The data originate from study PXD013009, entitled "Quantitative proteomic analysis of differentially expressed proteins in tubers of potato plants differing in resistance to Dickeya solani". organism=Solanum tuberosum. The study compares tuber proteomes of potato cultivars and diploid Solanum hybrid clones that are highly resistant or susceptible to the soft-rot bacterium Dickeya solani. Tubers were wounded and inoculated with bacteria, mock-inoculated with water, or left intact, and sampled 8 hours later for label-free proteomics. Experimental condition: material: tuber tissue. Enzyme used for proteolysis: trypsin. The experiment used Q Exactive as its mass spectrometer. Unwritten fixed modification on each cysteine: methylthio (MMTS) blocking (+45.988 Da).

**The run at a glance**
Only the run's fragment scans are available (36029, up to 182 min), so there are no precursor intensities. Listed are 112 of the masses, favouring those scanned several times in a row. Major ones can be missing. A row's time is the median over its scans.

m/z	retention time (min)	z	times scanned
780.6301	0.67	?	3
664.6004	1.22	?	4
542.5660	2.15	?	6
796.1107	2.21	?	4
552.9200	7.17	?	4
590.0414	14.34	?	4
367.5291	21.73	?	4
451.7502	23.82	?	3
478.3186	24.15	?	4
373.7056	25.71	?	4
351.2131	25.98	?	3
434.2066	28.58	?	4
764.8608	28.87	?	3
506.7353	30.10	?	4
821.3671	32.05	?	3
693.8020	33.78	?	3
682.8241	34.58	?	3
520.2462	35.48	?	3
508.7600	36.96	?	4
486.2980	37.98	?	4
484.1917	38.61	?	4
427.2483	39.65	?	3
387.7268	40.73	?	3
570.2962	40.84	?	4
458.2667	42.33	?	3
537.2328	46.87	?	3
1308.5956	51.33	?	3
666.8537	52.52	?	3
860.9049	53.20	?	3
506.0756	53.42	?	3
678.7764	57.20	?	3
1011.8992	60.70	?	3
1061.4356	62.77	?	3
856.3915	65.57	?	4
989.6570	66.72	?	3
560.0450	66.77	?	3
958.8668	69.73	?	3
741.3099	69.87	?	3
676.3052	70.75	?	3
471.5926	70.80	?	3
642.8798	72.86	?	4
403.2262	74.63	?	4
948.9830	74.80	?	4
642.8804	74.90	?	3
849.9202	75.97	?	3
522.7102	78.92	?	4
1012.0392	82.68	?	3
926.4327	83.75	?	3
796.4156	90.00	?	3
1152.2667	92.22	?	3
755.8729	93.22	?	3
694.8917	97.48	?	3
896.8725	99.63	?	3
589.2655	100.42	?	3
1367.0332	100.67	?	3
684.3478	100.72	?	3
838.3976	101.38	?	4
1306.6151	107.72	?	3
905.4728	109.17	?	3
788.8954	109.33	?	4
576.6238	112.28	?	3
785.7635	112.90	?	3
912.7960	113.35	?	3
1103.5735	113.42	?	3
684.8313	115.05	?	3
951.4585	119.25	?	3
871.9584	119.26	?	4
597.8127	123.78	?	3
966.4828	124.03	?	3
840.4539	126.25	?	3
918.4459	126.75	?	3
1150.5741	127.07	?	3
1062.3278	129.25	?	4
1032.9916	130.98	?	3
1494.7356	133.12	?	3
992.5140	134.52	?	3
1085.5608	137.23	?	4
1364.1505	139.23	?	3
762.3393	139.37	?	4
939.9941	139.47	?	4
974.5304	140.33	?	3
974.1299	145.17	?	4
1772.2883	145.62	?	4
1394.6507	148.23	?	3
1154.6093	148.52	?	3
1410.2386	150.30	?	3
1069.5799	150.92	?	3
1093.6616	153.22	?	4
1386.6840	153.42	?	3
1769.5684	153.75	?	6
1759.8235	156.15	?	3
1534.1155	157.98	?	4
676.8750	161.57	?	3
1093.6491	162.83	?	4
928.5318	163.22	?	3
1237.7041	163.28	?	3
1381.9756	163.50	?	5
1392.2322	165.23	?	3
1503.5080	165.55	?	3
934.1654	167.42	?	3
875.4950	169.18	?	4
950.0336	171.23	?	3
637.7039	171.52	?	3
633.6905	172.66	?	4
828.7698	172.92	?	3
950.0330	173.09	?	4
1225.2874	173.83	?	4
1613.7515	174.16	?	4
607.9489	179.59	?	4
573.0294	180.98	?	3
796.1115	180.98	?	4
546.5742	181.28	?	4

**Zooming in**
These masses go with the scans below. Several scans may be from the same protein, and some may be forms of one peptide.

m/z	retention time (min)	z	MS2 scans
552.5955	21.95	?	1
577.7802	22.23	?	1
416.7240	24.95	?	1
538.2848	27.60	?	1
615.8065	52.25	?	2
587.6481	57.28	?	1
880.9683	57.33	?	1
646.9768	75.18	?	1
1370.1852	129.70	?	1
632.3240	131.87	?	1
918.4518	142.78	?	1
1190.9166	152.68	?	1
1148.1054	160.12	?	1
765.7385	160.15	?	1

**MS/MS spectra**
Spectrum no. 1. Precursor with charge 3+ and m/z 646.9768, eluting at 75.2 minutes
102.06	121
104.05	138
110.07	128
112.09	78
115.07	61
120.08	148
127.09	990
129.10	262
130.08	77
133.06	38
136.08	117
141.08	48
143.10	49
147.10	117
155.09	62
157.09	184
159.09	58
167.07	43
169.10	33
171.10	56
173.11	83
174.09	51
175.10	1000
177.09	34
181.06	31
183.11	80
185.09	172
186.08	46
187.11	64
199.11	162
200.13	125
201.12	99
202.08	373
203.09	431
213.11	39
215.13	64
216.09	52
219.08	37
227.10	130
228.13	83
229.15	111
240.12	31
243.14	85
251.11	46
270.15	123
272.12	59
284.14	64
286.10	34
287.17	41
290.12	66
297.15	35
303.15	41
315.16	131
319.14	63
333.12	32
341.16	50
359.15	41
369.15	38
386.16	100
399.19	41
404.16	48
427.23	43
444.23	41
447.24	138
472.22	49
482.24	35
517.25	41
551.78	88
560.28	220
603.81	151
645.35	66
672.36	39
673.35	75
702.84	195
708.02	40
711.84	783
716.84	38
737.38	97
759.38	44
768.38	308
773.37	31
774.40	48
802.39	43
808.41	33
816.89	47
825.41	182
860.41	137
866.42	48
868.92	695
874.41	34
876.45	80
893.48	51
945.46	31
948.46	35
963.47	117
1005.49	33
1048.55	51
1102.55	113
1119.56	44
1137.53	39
Likeliest peptide: AMSNIESSPEGFNMLRR - 0.90
Annotation:
ion	m/z
immonium E	102.06
immonium M	104.05
immonium F	120.08
b2	203.09
int(SSP)	272.12
b3	290.12
int(GFN)	319.14
int(MSN)	333.12
b4	404.16
y7++	447.24
b5	517.25
y9-NH3++	551.78
y10++	603.81
y5-NH3	672.36
y12-H2O++	702.84
y12++	711.84
y13-H2O++	759.38
y13++	768.38
y14-NH3++	816.89
y14++	825.41
y15-NH3++	860.41
y15++	868.92
y7-NH3	876.45
y7	893.48
y8-NH3	1005.49
y9-NH3	1102.55
y9	1119.56

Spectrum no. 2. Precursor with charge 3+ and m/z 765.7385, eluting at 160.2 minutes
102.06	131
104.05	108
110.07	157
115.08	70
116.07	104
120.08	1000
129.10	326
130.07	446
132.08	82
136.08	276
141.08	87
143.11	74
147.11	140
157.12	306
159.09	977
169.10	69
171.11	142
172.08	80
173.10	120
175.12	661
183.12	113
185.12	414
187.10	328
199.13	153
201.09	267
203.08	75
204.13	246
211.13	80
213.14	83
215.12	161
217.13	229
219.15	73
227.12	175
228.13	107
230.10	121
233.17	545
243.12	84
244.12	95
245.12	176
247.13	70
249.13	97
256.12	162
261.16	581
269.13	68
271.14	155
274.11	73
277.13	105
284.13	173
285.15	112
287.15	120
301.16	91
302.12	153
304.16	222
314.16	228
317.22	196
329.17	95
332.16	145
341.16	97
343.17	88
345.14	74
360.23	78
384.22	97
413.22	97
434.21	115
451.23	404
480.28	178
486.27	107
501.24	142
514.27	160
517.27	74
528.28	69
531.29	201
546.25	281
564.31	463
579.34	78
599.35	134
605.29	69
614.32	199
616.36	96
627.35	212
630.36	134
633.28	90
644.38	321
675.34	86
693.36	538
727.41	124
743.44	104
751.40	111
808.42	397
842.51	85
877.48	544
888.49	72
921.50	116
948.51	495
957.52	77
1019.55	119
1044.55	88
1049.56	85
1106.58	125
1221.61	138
Likeliest peptide: IFVGNLPFSVDSAALAELFER - 0.98
Annotation:
ion	m/z
immonium E	102.06
immonium F	120.08
y1	175.12
a2	233.17
b2	261.16
int(VGN)	271.14
int(GNL)	285.15
y2	304.16
int(PFS)	332.16
int(DSAA)	345.14
b3	360.23
int(VGNL)	384.22
y3-NH3	434.21
y3	451.23
b5-NH3	514.27
b5	531.29
int(PFSVD)	546.25
y4	564.31
b6-NH3	627.35
b6	644.38
y5-H2O	675.34
y5	693.36
y7	877.48
b8	888.49
y8	948.51
b9-H2O	957.52
y9	1019.55
y10	1106.58
y11	1221.61

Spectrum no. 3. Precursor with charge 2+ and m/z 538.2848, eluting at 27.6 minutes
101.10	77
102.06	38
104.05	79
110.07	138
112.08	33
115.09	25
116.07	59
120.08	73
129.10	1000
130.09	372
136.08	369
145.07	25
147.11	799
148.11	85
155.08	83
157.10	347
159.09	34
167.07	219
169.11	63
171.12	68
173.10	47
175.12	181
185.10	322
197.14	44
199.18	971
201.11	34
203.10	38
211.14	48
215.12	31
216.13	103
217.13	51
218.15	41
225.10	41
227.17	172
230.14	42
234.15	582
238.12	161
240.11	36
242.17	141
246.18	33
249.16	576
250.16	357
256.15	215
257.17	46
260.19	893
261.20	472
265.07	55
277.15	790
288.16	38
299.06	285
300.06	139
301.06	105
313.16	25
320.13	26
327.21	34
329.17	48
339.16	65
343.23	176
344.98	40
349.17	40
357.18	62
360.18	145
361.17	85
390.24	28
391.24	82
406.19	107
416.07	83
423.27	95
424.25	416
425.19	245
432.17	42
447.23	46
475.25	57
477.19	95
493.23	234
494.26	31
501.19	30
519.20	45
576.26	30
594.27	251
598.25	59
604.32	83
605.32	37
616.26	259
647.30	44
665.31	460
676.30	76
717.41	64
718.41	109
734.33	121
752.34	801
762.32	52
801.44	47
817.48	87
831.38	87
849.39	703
Likeliest peptide: LIPSATSGDSK - 0.99
Annotation:
ion	m/z
y1-H2O	129.10
y1	147.11
a2	199.18
y2-H2O	216.13
y2	234.15
y3	349.17
int(PSAT)	357.18
y4	406.19
y9++	425.19
y5	493.23
y6-H2O	576.26
y6	594.27
y7-H2O	647.30
y7	665.31
y8-H2O	734.33
y8	752.34
y9-H2O	831.38
y9	849.39

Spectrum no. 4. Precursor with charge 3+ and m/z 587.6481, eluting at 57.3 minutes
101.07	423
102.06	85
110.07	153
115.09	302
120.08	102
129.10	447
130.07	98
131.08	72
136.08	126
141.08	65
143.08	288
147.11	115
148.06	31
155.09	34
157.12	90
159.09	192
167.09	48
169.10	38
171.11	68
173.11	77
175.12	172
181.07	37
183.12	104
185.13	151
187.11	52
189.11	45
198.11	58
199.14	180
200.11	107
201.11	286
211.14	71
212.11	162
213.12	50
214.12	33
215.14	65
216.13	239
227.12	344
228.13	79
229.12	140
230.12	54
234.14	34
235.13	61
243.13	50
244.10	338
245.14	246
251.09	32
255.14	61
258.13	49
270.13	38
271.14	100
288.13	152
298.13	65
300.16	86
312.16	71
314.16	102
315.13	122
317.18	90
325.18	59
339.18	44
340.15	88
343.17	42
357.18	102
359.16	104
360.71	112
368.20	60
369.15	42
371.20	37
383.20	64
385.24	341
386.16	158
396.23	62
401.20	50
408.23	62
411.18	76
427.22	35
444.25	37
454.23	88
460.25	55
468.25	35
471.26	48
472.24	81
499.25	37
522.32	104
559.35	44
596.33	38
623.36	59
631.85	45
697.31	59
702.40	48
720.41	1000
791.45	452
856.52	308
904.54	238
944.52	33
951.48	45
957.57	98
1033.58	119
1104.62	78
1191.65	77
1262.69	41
Likeliest peptide: AAQDIASAELAPTHPIR - 0.99
Annotation:
ion	m/z
immonium H	110.07
a2	115.09
y1	175.12
int(ASA)	230.12
b3	271.14
int(DIA)	300.16
y6++	360.71
b4	386.16
y7++	396.23
int(SAEL)	401.20
a5	471.26
b5	499.25
y4	522.32
y11++	596.33
y5	623.36
y12++	631.85
y6-H2O	702.40
y6	720.41
y7	791.45
y8	904.54
y9	1033.58
y10	1104.62
y11	1191.65
y12	1262.69

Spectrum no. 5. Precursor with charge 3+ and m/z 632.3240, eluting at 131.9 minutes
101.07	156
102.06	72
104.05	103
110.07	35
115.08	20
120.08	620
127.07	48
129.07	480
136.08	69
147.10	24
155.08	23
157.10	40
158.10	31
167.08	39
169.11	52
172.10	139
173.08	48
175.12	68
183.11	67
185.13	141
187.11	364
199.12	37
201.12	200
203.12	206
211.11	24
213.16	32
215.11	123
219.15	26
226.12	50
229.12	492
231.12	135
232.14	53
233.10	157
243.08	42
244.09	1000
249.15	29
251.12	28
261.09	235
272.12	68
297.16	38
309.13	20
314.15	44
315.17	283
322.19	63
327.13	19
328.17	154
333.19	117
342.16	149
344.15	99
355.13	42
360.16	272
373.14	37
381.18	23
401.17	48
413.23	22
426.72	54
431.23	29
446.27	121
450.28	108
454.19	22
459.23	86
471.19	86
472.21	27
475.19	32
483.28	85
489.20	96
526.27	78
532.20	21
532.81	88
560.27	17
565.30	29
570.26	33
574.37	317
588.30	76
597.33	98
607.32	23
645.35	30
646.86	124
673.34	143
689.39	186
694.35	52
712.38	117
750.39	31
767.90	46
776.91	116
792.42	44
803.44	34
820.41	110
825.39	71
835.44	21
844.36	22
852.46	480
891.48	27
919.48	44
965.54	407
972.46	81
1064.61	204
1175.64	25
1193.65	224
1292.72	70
Likeliest peptide: AGDVEMVEVIYDKLTGR - 0.99
Annotation:
ion	m/z
a2	101.07
immonium M	104.05
immonium Y	136.08
y1	175.12
y2	232.14
b3	244.09
int(GDV)	272.12
y3	333.19
int(DVE)	344.15
int(VEM)	360.16
y4	446.27
b5-H2O	454.19
int(VEMV)	459.23
b5	472.21
int(DVEM)	475.19
y8++	483.28
int(EMVE)	489.20
y9++	532.81
y5	574.37
y10++	597.33
y11++	646.86
y6	689.39
y12++	712.38
y13-H2O++	767.90
y13++	776.91
y7-NH3	835.44
y7	852.46
y8	965.54
y9	1064.61
y10-H2O	1175.64
y10	1193.65
y11	1292.72

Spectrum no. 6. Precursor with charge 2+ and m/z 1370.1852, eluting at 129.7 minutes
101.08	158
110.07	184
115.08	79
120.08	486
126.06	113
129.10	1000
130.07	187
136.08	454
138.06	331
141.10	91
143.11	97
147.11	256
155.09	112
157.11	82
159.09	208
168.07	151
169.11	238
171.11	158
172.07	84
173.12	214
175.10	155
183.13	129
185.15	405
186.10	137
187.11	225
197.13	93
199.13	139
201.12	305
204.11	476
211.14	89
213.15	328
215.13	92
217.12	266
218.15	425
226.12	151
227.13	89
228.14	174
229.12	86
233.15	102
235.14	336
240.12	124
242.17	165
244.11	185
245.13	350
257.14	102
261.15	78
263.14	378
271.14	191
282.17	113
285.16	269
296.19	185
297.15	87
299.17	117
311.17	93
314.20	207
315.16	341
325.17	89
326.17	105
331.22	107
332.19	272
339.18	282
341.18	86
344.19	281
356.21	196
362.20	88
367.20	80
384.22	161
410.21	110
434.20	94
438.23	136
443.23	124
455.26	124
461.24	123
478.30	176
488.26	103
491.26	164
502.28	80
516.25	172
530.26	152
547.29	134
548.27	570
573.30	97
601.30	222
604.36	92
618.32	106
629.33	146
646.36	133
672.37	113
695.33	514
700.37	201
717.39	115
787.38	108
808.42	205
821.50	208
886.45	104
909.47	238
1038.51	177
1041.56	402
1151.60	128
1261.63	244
Likeliest peptide: VYVGNLAWSVDQQQLETLFSEQGK - 0.99
Annotation:
ion	m/z
immonium F	120.08
y1-H2O	129.10
immonium Y	136.08
immonium W	159.09
y2-NH3	187.11
a2	235.14
b2-H2O	245.13
b2	263.14
int(VGN)	271.14
int(GNL)	285.16
y3-NH3	315.16
y3	332.19
b3-H2O	344.19
b3	362.20
int(YVGN)	434.20
y4-H2O	443.23
y4	461.24
b5-NH3	516.25
y5-H2O	530.26
y5	548.27
b6-NH3	629.33
b6	646.36
y6	695.33
b7-NH3	700.37
b7	717.39
y7	808.42
b8-NH3	886.45
y8	909.47
y9	1038.51
y10	1151.60
y11-H2O	1261.63

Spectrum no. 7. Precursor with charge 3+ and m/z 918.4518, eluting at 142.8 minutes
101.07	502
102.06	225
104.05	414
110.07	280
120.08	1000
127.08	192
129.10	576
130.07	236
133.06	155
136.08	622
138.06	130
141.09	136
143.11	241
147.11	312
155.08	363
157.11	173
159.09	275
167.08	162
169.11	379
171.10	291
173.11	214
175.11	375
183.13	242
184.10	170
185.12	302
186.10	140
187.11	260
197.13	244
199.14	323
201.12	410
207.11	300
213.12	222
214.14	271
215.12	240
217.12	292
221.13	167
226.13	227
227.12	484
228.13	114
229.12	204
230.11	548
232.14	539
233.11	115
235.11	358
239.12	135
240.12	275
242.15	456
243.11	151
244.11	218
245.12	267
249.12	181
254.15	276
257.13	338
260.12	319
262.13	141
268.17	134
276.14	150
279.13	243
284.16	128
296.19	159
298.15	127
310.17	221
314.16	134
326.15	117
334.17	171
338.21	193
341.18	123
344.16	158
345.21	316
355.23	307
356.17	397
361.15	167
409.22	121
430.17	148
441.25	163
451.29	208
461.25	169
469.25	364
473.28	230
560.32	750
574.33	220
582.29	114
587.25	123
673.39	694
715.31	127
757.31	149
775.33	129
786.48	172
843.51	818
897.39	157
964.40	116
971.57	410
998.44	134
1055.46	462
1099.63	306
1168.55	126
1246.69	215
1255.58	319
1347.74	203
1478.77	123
Likeliest peptide: QMTSPETMQQLMTFQQGLLSQLGR - 0.99
Annotation:
ion	m/z
a1	101.07
immonium M	104.05
immonium F	120.08
b3	361.15
b4-H2O	430.17
y4	473.28
y5	560.32
int(PETMQ)	587.25
y6	673.39
int(PETMQQ)	715.31
b7-H2O	757.31
b7	775.33
y7	786.48
y8	843.51
y9	971.57
y10	1099.63
y11	1246.69
y12	1347.74
y13	1478.77

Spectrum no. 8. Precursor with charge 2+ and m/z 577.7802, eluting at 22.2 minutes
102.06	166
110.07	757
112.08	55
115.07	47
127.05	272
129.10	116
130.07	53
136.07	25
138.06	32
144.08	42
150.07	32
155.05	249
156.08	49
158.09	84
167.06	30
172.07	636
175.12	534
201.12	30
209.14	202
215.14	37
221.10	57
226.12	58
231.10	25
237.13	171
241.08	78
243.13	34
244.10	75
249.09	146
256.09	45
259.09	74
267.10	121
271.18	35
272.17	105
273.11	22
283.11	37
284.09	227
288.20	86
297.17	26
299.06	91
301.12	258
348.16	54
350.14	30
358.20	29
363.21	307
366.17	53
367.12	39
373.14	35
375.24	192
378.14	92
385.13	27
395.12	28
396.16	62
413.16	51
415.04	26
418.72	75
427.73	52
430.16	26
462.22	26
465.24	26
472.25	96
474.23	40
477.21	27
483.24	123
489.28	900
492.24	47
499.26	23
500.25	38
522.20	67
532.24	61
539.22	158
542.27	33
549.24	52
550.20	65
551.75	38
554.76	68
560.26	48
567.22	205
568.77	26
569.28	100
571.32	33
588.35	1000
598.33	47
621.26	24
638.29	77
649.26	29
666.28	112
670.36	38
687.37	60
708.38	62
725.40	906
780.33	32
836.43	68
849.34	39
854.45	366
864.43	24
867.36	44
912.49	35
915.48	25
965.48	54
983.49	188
Likeliest peptide: GNEEHVNSIR - 0.99
Annotation:
ion	m/z
immonium E	102.06
immonium H	110.07
a2	144.08
b2-NH3	155.05
y1-NH3	158.09
b2	172.07
y1	175.12
int(HV-CO)	209.14
int(EE-CO)	231.10
int(HV)	237.13
int(EE-H2O)	241.08
int(EE)	259.09
y2-NH3	271.18
b3-NH3	284.09
y2	288.20
b3	301.12
y6++	363.21
y3	375.24
y7-H2O++	418.72
y7++	427.73
b4	430.16
y4-NH3	472.25
y8-H2O++	483.24
y4	489.28
a5	539.22
b5	567.22
y5-NH3	571.32
y5	588.35
a6	638.29
b6-NH3	649.26
b6	666.28
y6-NH3	708.38
y6	725.40
b7	780.33
y7-H2O	836.43
b8-H2O	849.34
y7	854.45
b8	867.36
y8-H2O	965.48
y8	983.49

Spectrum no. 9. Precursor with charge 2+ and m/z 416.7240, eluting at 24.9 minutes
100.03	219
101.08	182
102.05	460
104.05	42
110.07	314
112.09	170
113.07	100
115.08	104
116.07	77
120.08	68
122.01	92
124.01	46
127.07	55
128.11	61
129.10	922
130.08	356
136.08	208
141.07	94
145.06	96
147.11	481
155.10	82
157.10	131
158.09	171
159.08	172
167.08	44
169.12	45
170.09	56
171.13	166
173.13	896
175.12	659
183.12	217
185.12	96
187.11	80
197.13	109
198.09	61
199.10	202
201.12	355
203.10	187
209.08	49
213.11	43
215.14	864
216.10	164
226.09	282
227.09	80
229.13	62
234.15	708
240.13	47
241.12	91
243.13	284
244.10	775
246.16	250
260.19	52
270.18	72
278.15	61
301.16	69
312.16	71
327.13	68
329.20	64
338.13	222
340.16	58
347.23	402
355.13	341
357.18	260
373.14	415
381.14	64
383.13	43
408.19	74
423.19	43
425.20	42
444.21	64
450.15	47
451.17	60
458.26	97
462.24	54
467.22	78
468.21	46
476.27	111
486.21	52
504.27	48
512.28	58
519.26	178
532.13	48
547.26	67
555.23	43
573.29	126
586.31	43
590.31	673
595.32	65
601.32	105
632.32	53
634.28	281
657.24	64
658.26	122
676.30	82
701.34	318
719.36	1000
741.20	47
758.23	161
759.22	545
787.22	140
Likeliest peptide: IENELSK - 0.99
Annotation:
ion	m/z
y1	147.11
a2	215.14
y2	234.15
b2	243.13
y3	347.23
b3	357.18
int(ENE)	373.14
int(NELS)	444.21
y4-H2O	458.26
b4-H2O	468.21
y4	476.27
y5-NH3	573.29
y5	590.31
y6-H2O	701.34
y6	719.36

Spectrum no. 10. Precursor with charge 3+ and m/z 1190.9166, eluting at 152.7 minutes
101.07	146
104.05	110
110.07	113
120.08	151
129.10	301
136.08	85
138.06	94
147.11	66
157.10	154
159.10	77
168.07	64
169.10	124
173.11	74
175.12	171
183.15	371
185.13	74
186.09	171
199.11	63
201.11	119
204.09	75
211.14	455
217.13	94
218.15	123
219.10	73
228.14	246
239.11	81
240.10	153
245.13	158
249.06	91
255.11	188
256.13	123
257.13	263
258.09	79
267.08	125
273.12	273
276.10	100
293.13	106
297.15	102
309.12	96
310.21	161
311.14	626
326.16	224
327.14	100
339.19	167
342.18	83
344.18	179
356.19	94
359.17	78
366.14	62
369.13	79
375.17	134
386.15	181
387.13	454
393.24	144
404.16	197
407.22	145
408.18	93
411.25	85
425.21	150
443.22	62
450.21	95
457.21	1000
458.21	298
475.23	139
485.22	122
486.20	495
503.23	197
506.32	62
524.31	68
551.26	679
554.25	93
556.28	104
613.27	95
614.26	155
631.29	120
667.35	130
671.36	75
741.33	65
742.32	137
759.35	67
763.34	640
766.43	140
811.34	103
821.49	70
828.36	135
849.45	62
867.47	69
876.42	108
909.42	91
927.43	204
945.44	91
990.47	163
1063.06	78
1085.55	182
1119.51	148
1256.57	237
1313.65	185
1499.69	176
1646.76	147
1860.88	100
Likeliest peptide: QGSMVQQSVPLMDPLVTLFGSVHENLPDTGSMR - 0.99
Annotation:
ion	m/z
a1	101.07
immonium M	104.05
immonium F	120.08
y1	175.12
int(PL)	211.14
int(VQ)	228.14
int(LM)	245.13
b3-H2O	255.11
int(QQ)	257.13
b3	273.12
int(GSM)	276.10
int(VQQ)	356.19
int(MVQ)	359.17
int(GSMV)	375.17
b4-H2O	386.15
b4-NH3	387.13
b4	404.16
int(VQQS)	443.22
y4	450.21
int(PLMD)	457.21
a5	475.23
b5-H2O	485.22
b5-NH3	486.20
b5	503.23
y5	551.26
b6-H2O	613.27
b6-NH3	614.26
b6	631.29
int(PLMDPL)	667.35
b7-H2O	741.33
b7-NH3	742.32
b7	759.35
y7	763.34
b8-H2O	828.36
y8	876.42
b9-H2O	927.43
b9	945.44
y9	990.47
y20++	1085.55
y10	1119.51
y11	1256.57
y24++	1313.65
y14	1499.69
y15	1646.76
y17	1860.88

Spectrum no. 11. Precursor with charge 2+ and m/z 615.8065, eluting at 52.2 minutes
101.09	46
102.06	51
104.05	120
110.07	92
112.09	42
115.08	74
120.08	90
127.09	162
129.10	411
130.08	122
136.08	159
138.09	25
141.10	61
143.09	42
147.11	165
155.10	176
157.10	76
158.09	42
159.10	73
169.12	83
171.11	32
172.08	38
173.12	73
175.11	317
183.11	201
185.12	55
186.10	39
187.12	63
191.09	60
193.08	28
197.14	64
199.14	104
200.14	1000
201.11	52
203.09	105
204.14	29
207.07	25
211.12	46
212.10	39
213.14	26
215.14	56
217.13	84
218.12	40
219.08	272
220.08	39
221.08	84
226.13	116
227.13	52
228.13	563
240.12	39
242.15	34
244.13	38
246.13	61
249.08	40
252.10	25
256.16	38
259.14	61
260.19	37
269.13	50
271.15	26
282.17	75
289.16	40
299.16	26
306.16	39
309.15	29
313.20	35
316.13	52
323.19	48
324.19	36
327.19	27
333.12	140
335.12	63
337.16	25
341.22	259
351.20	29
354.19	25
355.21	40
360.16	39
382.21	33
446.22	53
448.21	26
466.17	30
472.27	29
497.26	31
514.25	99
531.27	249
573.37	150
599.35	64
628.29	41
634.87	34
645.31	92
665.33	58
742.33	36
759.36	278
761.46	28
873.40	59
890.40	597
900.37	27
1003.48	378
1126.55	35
Likeliest peptide: NLIMNNPQMR - 0.99
Annotation:
ion	m/z
immonium M	104.05
immonium R-NH3	112.09
y1-NH3	158.09
a2	200.14
b2	228.13
y2	306.16
b3-NH3	324.19
b3	341.22
y4-NH3	514.25
y4	531.27
y5-NH3	628.29
y5	645.31
y6-NH3	742.33
y6	759.36
y7	890.40
y8	1003.48

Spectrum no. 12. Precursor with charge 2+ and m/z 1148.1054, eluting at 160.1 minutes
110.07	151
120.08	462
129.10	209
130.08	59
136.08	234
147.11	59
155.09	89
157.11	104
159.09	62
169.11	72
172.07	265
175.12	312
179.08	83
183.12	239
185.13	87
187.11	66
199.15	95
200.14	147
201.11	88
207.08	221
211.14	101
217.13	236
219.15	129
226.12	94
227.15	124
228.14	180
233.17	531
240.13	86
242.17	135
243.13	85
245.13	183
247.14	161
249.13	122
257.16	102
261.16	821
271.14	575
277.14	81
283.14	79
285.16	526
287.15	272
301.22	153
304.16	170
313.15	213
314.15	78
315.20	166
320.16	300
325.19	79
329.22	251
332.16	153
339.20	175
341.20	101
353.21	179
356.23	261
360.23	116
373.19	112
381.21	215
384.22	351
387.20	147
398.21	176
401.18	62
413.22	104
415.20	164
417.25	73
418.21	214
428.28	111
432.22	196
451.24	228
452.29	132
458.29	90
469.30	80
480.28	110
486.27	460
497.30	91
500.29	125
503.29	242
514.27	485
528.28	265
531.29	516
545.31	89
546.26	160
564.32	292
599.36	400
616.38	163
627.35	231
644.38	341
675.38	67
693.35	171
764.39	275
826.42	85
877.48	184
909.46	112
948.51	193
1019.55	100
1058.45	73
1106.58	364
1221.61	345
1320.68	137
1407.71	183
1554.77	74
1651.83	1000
Same neutral mass as scan 2, in a different charge state and at about the same time. Shared peaks include that scan's y2, y4, y5, y7, y8, y9, y10 and y11.
Likeliest peptide: IFVGNLPFSVDSAALAELFER - 0.98
Annotation:
ion	m/z
immonium F	120.08
y1	175.12
a2	233.17
b2	261.16
int(VGN)	271.14
int(GNL)	285.16
y2	304.16
int(PFS-H2O)	314.15
int(NLP)	325.19
int(PFS)	332.16
b3	360.23
int(VGNL)	384.22
b4	417.25
int(FVGN)	418.21
a5	503.29
b5-NH3	514.27
b5	531.29
int(PFSVD)	546.26
y4	564.32
b6-NH3	627.35
b6	644.38
y5	693.35
y6	764.39
y15++	826.42
y7	877.48
y8	948.51
y9	1019.55
y10	1106.58
y11	1221.61
y12	1320.68
y13	1407.71
y14	1554.77
y15	1651.83

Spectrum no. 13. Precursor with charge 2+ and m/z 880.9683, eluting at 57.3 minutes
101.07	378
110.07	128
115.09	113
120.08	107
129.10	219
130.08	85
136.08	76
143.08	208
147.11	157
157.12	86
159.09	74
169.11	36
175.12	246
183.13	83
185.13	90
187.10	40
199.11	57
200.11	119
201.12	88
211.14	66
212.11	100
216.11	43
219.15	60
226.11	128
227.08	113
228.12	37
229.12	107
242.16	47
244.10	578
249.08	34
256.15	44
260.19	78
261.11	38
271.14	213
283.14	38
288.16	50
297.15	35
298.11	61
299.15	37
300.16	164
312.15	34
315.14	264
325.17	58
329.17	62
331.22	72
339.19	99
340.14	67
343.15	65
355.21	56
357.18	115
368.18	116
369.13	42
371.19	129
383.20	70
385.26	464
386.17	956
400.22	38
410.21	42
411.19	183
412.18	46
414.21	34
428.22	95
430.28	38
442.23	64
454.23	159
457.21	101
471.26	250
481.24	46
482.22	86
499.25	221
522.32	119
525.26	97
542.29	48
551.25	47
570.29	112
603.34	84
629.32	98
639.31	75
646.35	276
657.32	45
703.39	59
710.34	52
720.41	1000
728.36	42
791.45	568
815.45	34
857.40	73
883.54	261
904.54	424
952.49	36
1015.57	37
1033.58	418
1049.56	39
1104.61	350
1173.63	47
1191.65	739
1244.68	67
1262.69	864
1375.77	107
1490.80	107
The same neutral mass as scan 4, in a different charge state and at about the same time. Recurring here: that scan's y4, y6, y7, y8, y9, y10, y11 and y12.
Likeliest peptide: AAQDIASAELAPTHPIR - 0.99
Annotation:
ion	m/z
immonium H	110.07
a2	115.09
b2	143.08
y1	175.12
int(PI)	211.14
int(DI)	229.12
b3	271.14
int(DIA)	300.16
int(QDI)	357.18
y3	385.26
int(AQDI)	428.22
a5	471.26
b5-H2O	481.24
b5-NH3	482.22
b5	499.25
y4	522.32
a6	542.29
b6	570.29
a7	629.32
b7-H2O	639.31
b7	657.32
y6-NH3	703.39
b8-H2O	710.34
y6	720.41
b8	728.36
y7	791.45
b9	857.40
y8	904.54
y9-H2O	1015.57
y9	1033.58
y10	1104.61
y11-H2O	1173.63
y11	1191.65
y12-H2O	1244.68
y12	1262.69
y13	1375.77
y14	1490.80

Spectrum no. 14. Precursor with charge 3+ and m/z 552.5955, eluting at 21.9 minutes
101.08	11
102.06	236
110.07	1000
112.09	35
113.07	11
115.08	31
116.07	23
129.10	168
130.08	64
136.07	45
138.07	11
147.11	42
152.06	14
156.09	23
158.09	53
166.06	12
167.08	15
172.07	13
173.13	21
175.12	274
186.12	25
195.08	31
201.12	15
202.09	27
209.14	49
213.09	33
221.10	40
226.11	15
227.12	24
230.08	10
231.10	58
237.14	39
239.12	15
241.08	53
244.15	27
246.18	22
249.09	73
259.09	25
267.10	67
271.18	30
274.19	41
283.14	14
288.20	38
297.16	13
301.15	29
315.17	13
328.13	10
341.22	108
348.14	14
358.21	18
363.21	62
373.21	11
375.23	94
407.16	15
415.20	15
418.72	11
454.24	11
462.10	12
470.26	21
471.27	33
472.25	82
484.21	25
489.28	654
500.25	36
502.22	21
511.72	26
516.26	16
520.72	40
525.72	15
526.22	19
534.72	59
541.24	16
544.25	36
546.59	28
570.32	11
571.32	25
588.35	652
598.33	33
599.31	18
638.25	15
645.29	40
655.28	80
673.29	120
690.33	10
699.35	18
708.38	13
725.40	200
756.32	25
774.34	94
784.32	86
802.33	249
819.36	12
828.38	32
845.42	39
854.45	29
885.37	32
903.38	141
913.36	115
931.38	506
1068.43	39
Relative to scan 8, this peptide measures about 501.22 Da heavier. The peaks in common include that scan's y1, y2, y3, y4, y5, y6, y6++ and y7. Shifted by that mass: that scan's b2 to 673.29 (b6 here), b3 to 802.33 (b7 here), b4 to 931.38 (b8 here), b5 to 1068.43 (b9 here).
Likeliest peptide: EESRGNEEHVNSIR - 0.99
Annotation:
ion	m/z
a1	102.06
immonium H	110.07
y1-NH3	158.09
int(GN)	172.07
int(SI-CO)	173.13
y1	175.12
int(SI)	201.12
int(HV-CO)	209.14
a2	231.10
int(HV)	237.14
b2-H2O	241.08
b2	259.09
y2-NH3	271.18
y2	288.20
int(NSI-H2O)	297.16
int(NSI)	315.17
y3-NH3	358.21
y6++	363.21
y3	375.23
int(SRGN)	415.20
y7-H2O++	418.72
y4-H2O	471.27
y4-NH3	472.25
b4-H2O	484.21
y4	489.28
b4	502.22
b9-H2O++	525.72
b9-H2O++ iso1	526.22
b9++	534.72
b5-H2O	541.24
prec-H2O+++	546.59
y5-NH3	571.32
y5	588.35
a6	645.29
b6-H2O	655.28
b6	673.29
y12++	699.35
y6-NH3	708.38
y6	725.40
a7	774.34
b7-H2O	784.32
b7	802.33
y7	854.45
a8	903.38
b8-H2O	913.36
b8	931.38
b9	1068.43

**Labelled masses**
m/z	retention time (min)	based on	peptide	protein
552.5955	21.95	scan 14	EESRGNEEHVNSIR	14-3-3 domain-containing protein (A0ABQ7V576)
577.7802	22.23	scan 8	GNEEHVNSIR	14-3-3 domain-containing protein (A0ABQ7V576)
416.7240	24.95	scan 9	IENELSK	14-3-3 domain-containing protein (A0ABQ7V576)
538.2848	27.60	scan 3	LIPSATSGDSK	14-3-3 domain-containing protein (A0ABQ7V576)
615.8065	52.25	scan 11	NLIMNNPQMR	Plant ubiquilin (A0ABQ7VJA1)
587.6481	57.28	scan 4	AAQDIASAELAPTHPIR	14-3-3 domain-containing protein (A0ABQ7V576)
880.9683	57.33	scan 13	AAQDIASAELAPTHPIR	14-3-3 domain-containing protein (A0ABQ7V576)
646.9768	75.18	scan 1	AMSNIESSPEGFNMLRR	Plant ubiquilin (A0ABQ7VJA1)
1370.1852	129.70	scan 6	VYVGNLAWSVDQQQLETLFSEQGK	Single-stranded DNA binding protein (Q8W214)
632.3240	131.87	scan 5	AGDVEMVEVIYDKLTGR	Single-stranded DNA binding protein (Q8W214)
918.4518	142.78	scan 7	QMTSPETMQQLMTFQQGLLSQLGR	a variant or close relative of Plant ubiquilin (A0ABQ7VJA1)
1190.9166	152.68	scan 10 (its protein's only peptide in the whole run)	QGSMVQQSVPLMDPLVTLFGSVHENLPDTGSMR	Hexose transporter (M1AM98) (rests on one peptide)
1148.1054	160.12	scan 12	IFVGNLPFSVDSAALAELFER	Single-stranded DNA binding protein (Q8W214)
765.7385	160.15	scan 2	IFVGNLPFSVDSAALAELFER	Single-stranded DNA binding protein (Q8W214)

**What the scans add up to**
- Scans 1, 7 and 11: 3 peptides of Plant ubiquilin (KY290_019594, A0ABQ7VJA1) or of its close relatives.
- Scans 2, 5, 6 and 12: 3 peptides of Single-stranded DNA binding protein (LOC102577524, Q8W214). These scans cover residues 101-138 and 206-229 of its 289 residues.
- Scans 3, 4, 8, 9, 13 and 14: 5 peptides of 14-3-3 domain-containing protein (KY290_022371, A0ABQ7V576). These scans cover residues 76-89, 95-101, 114-124 and 160-176 of its 259 residues.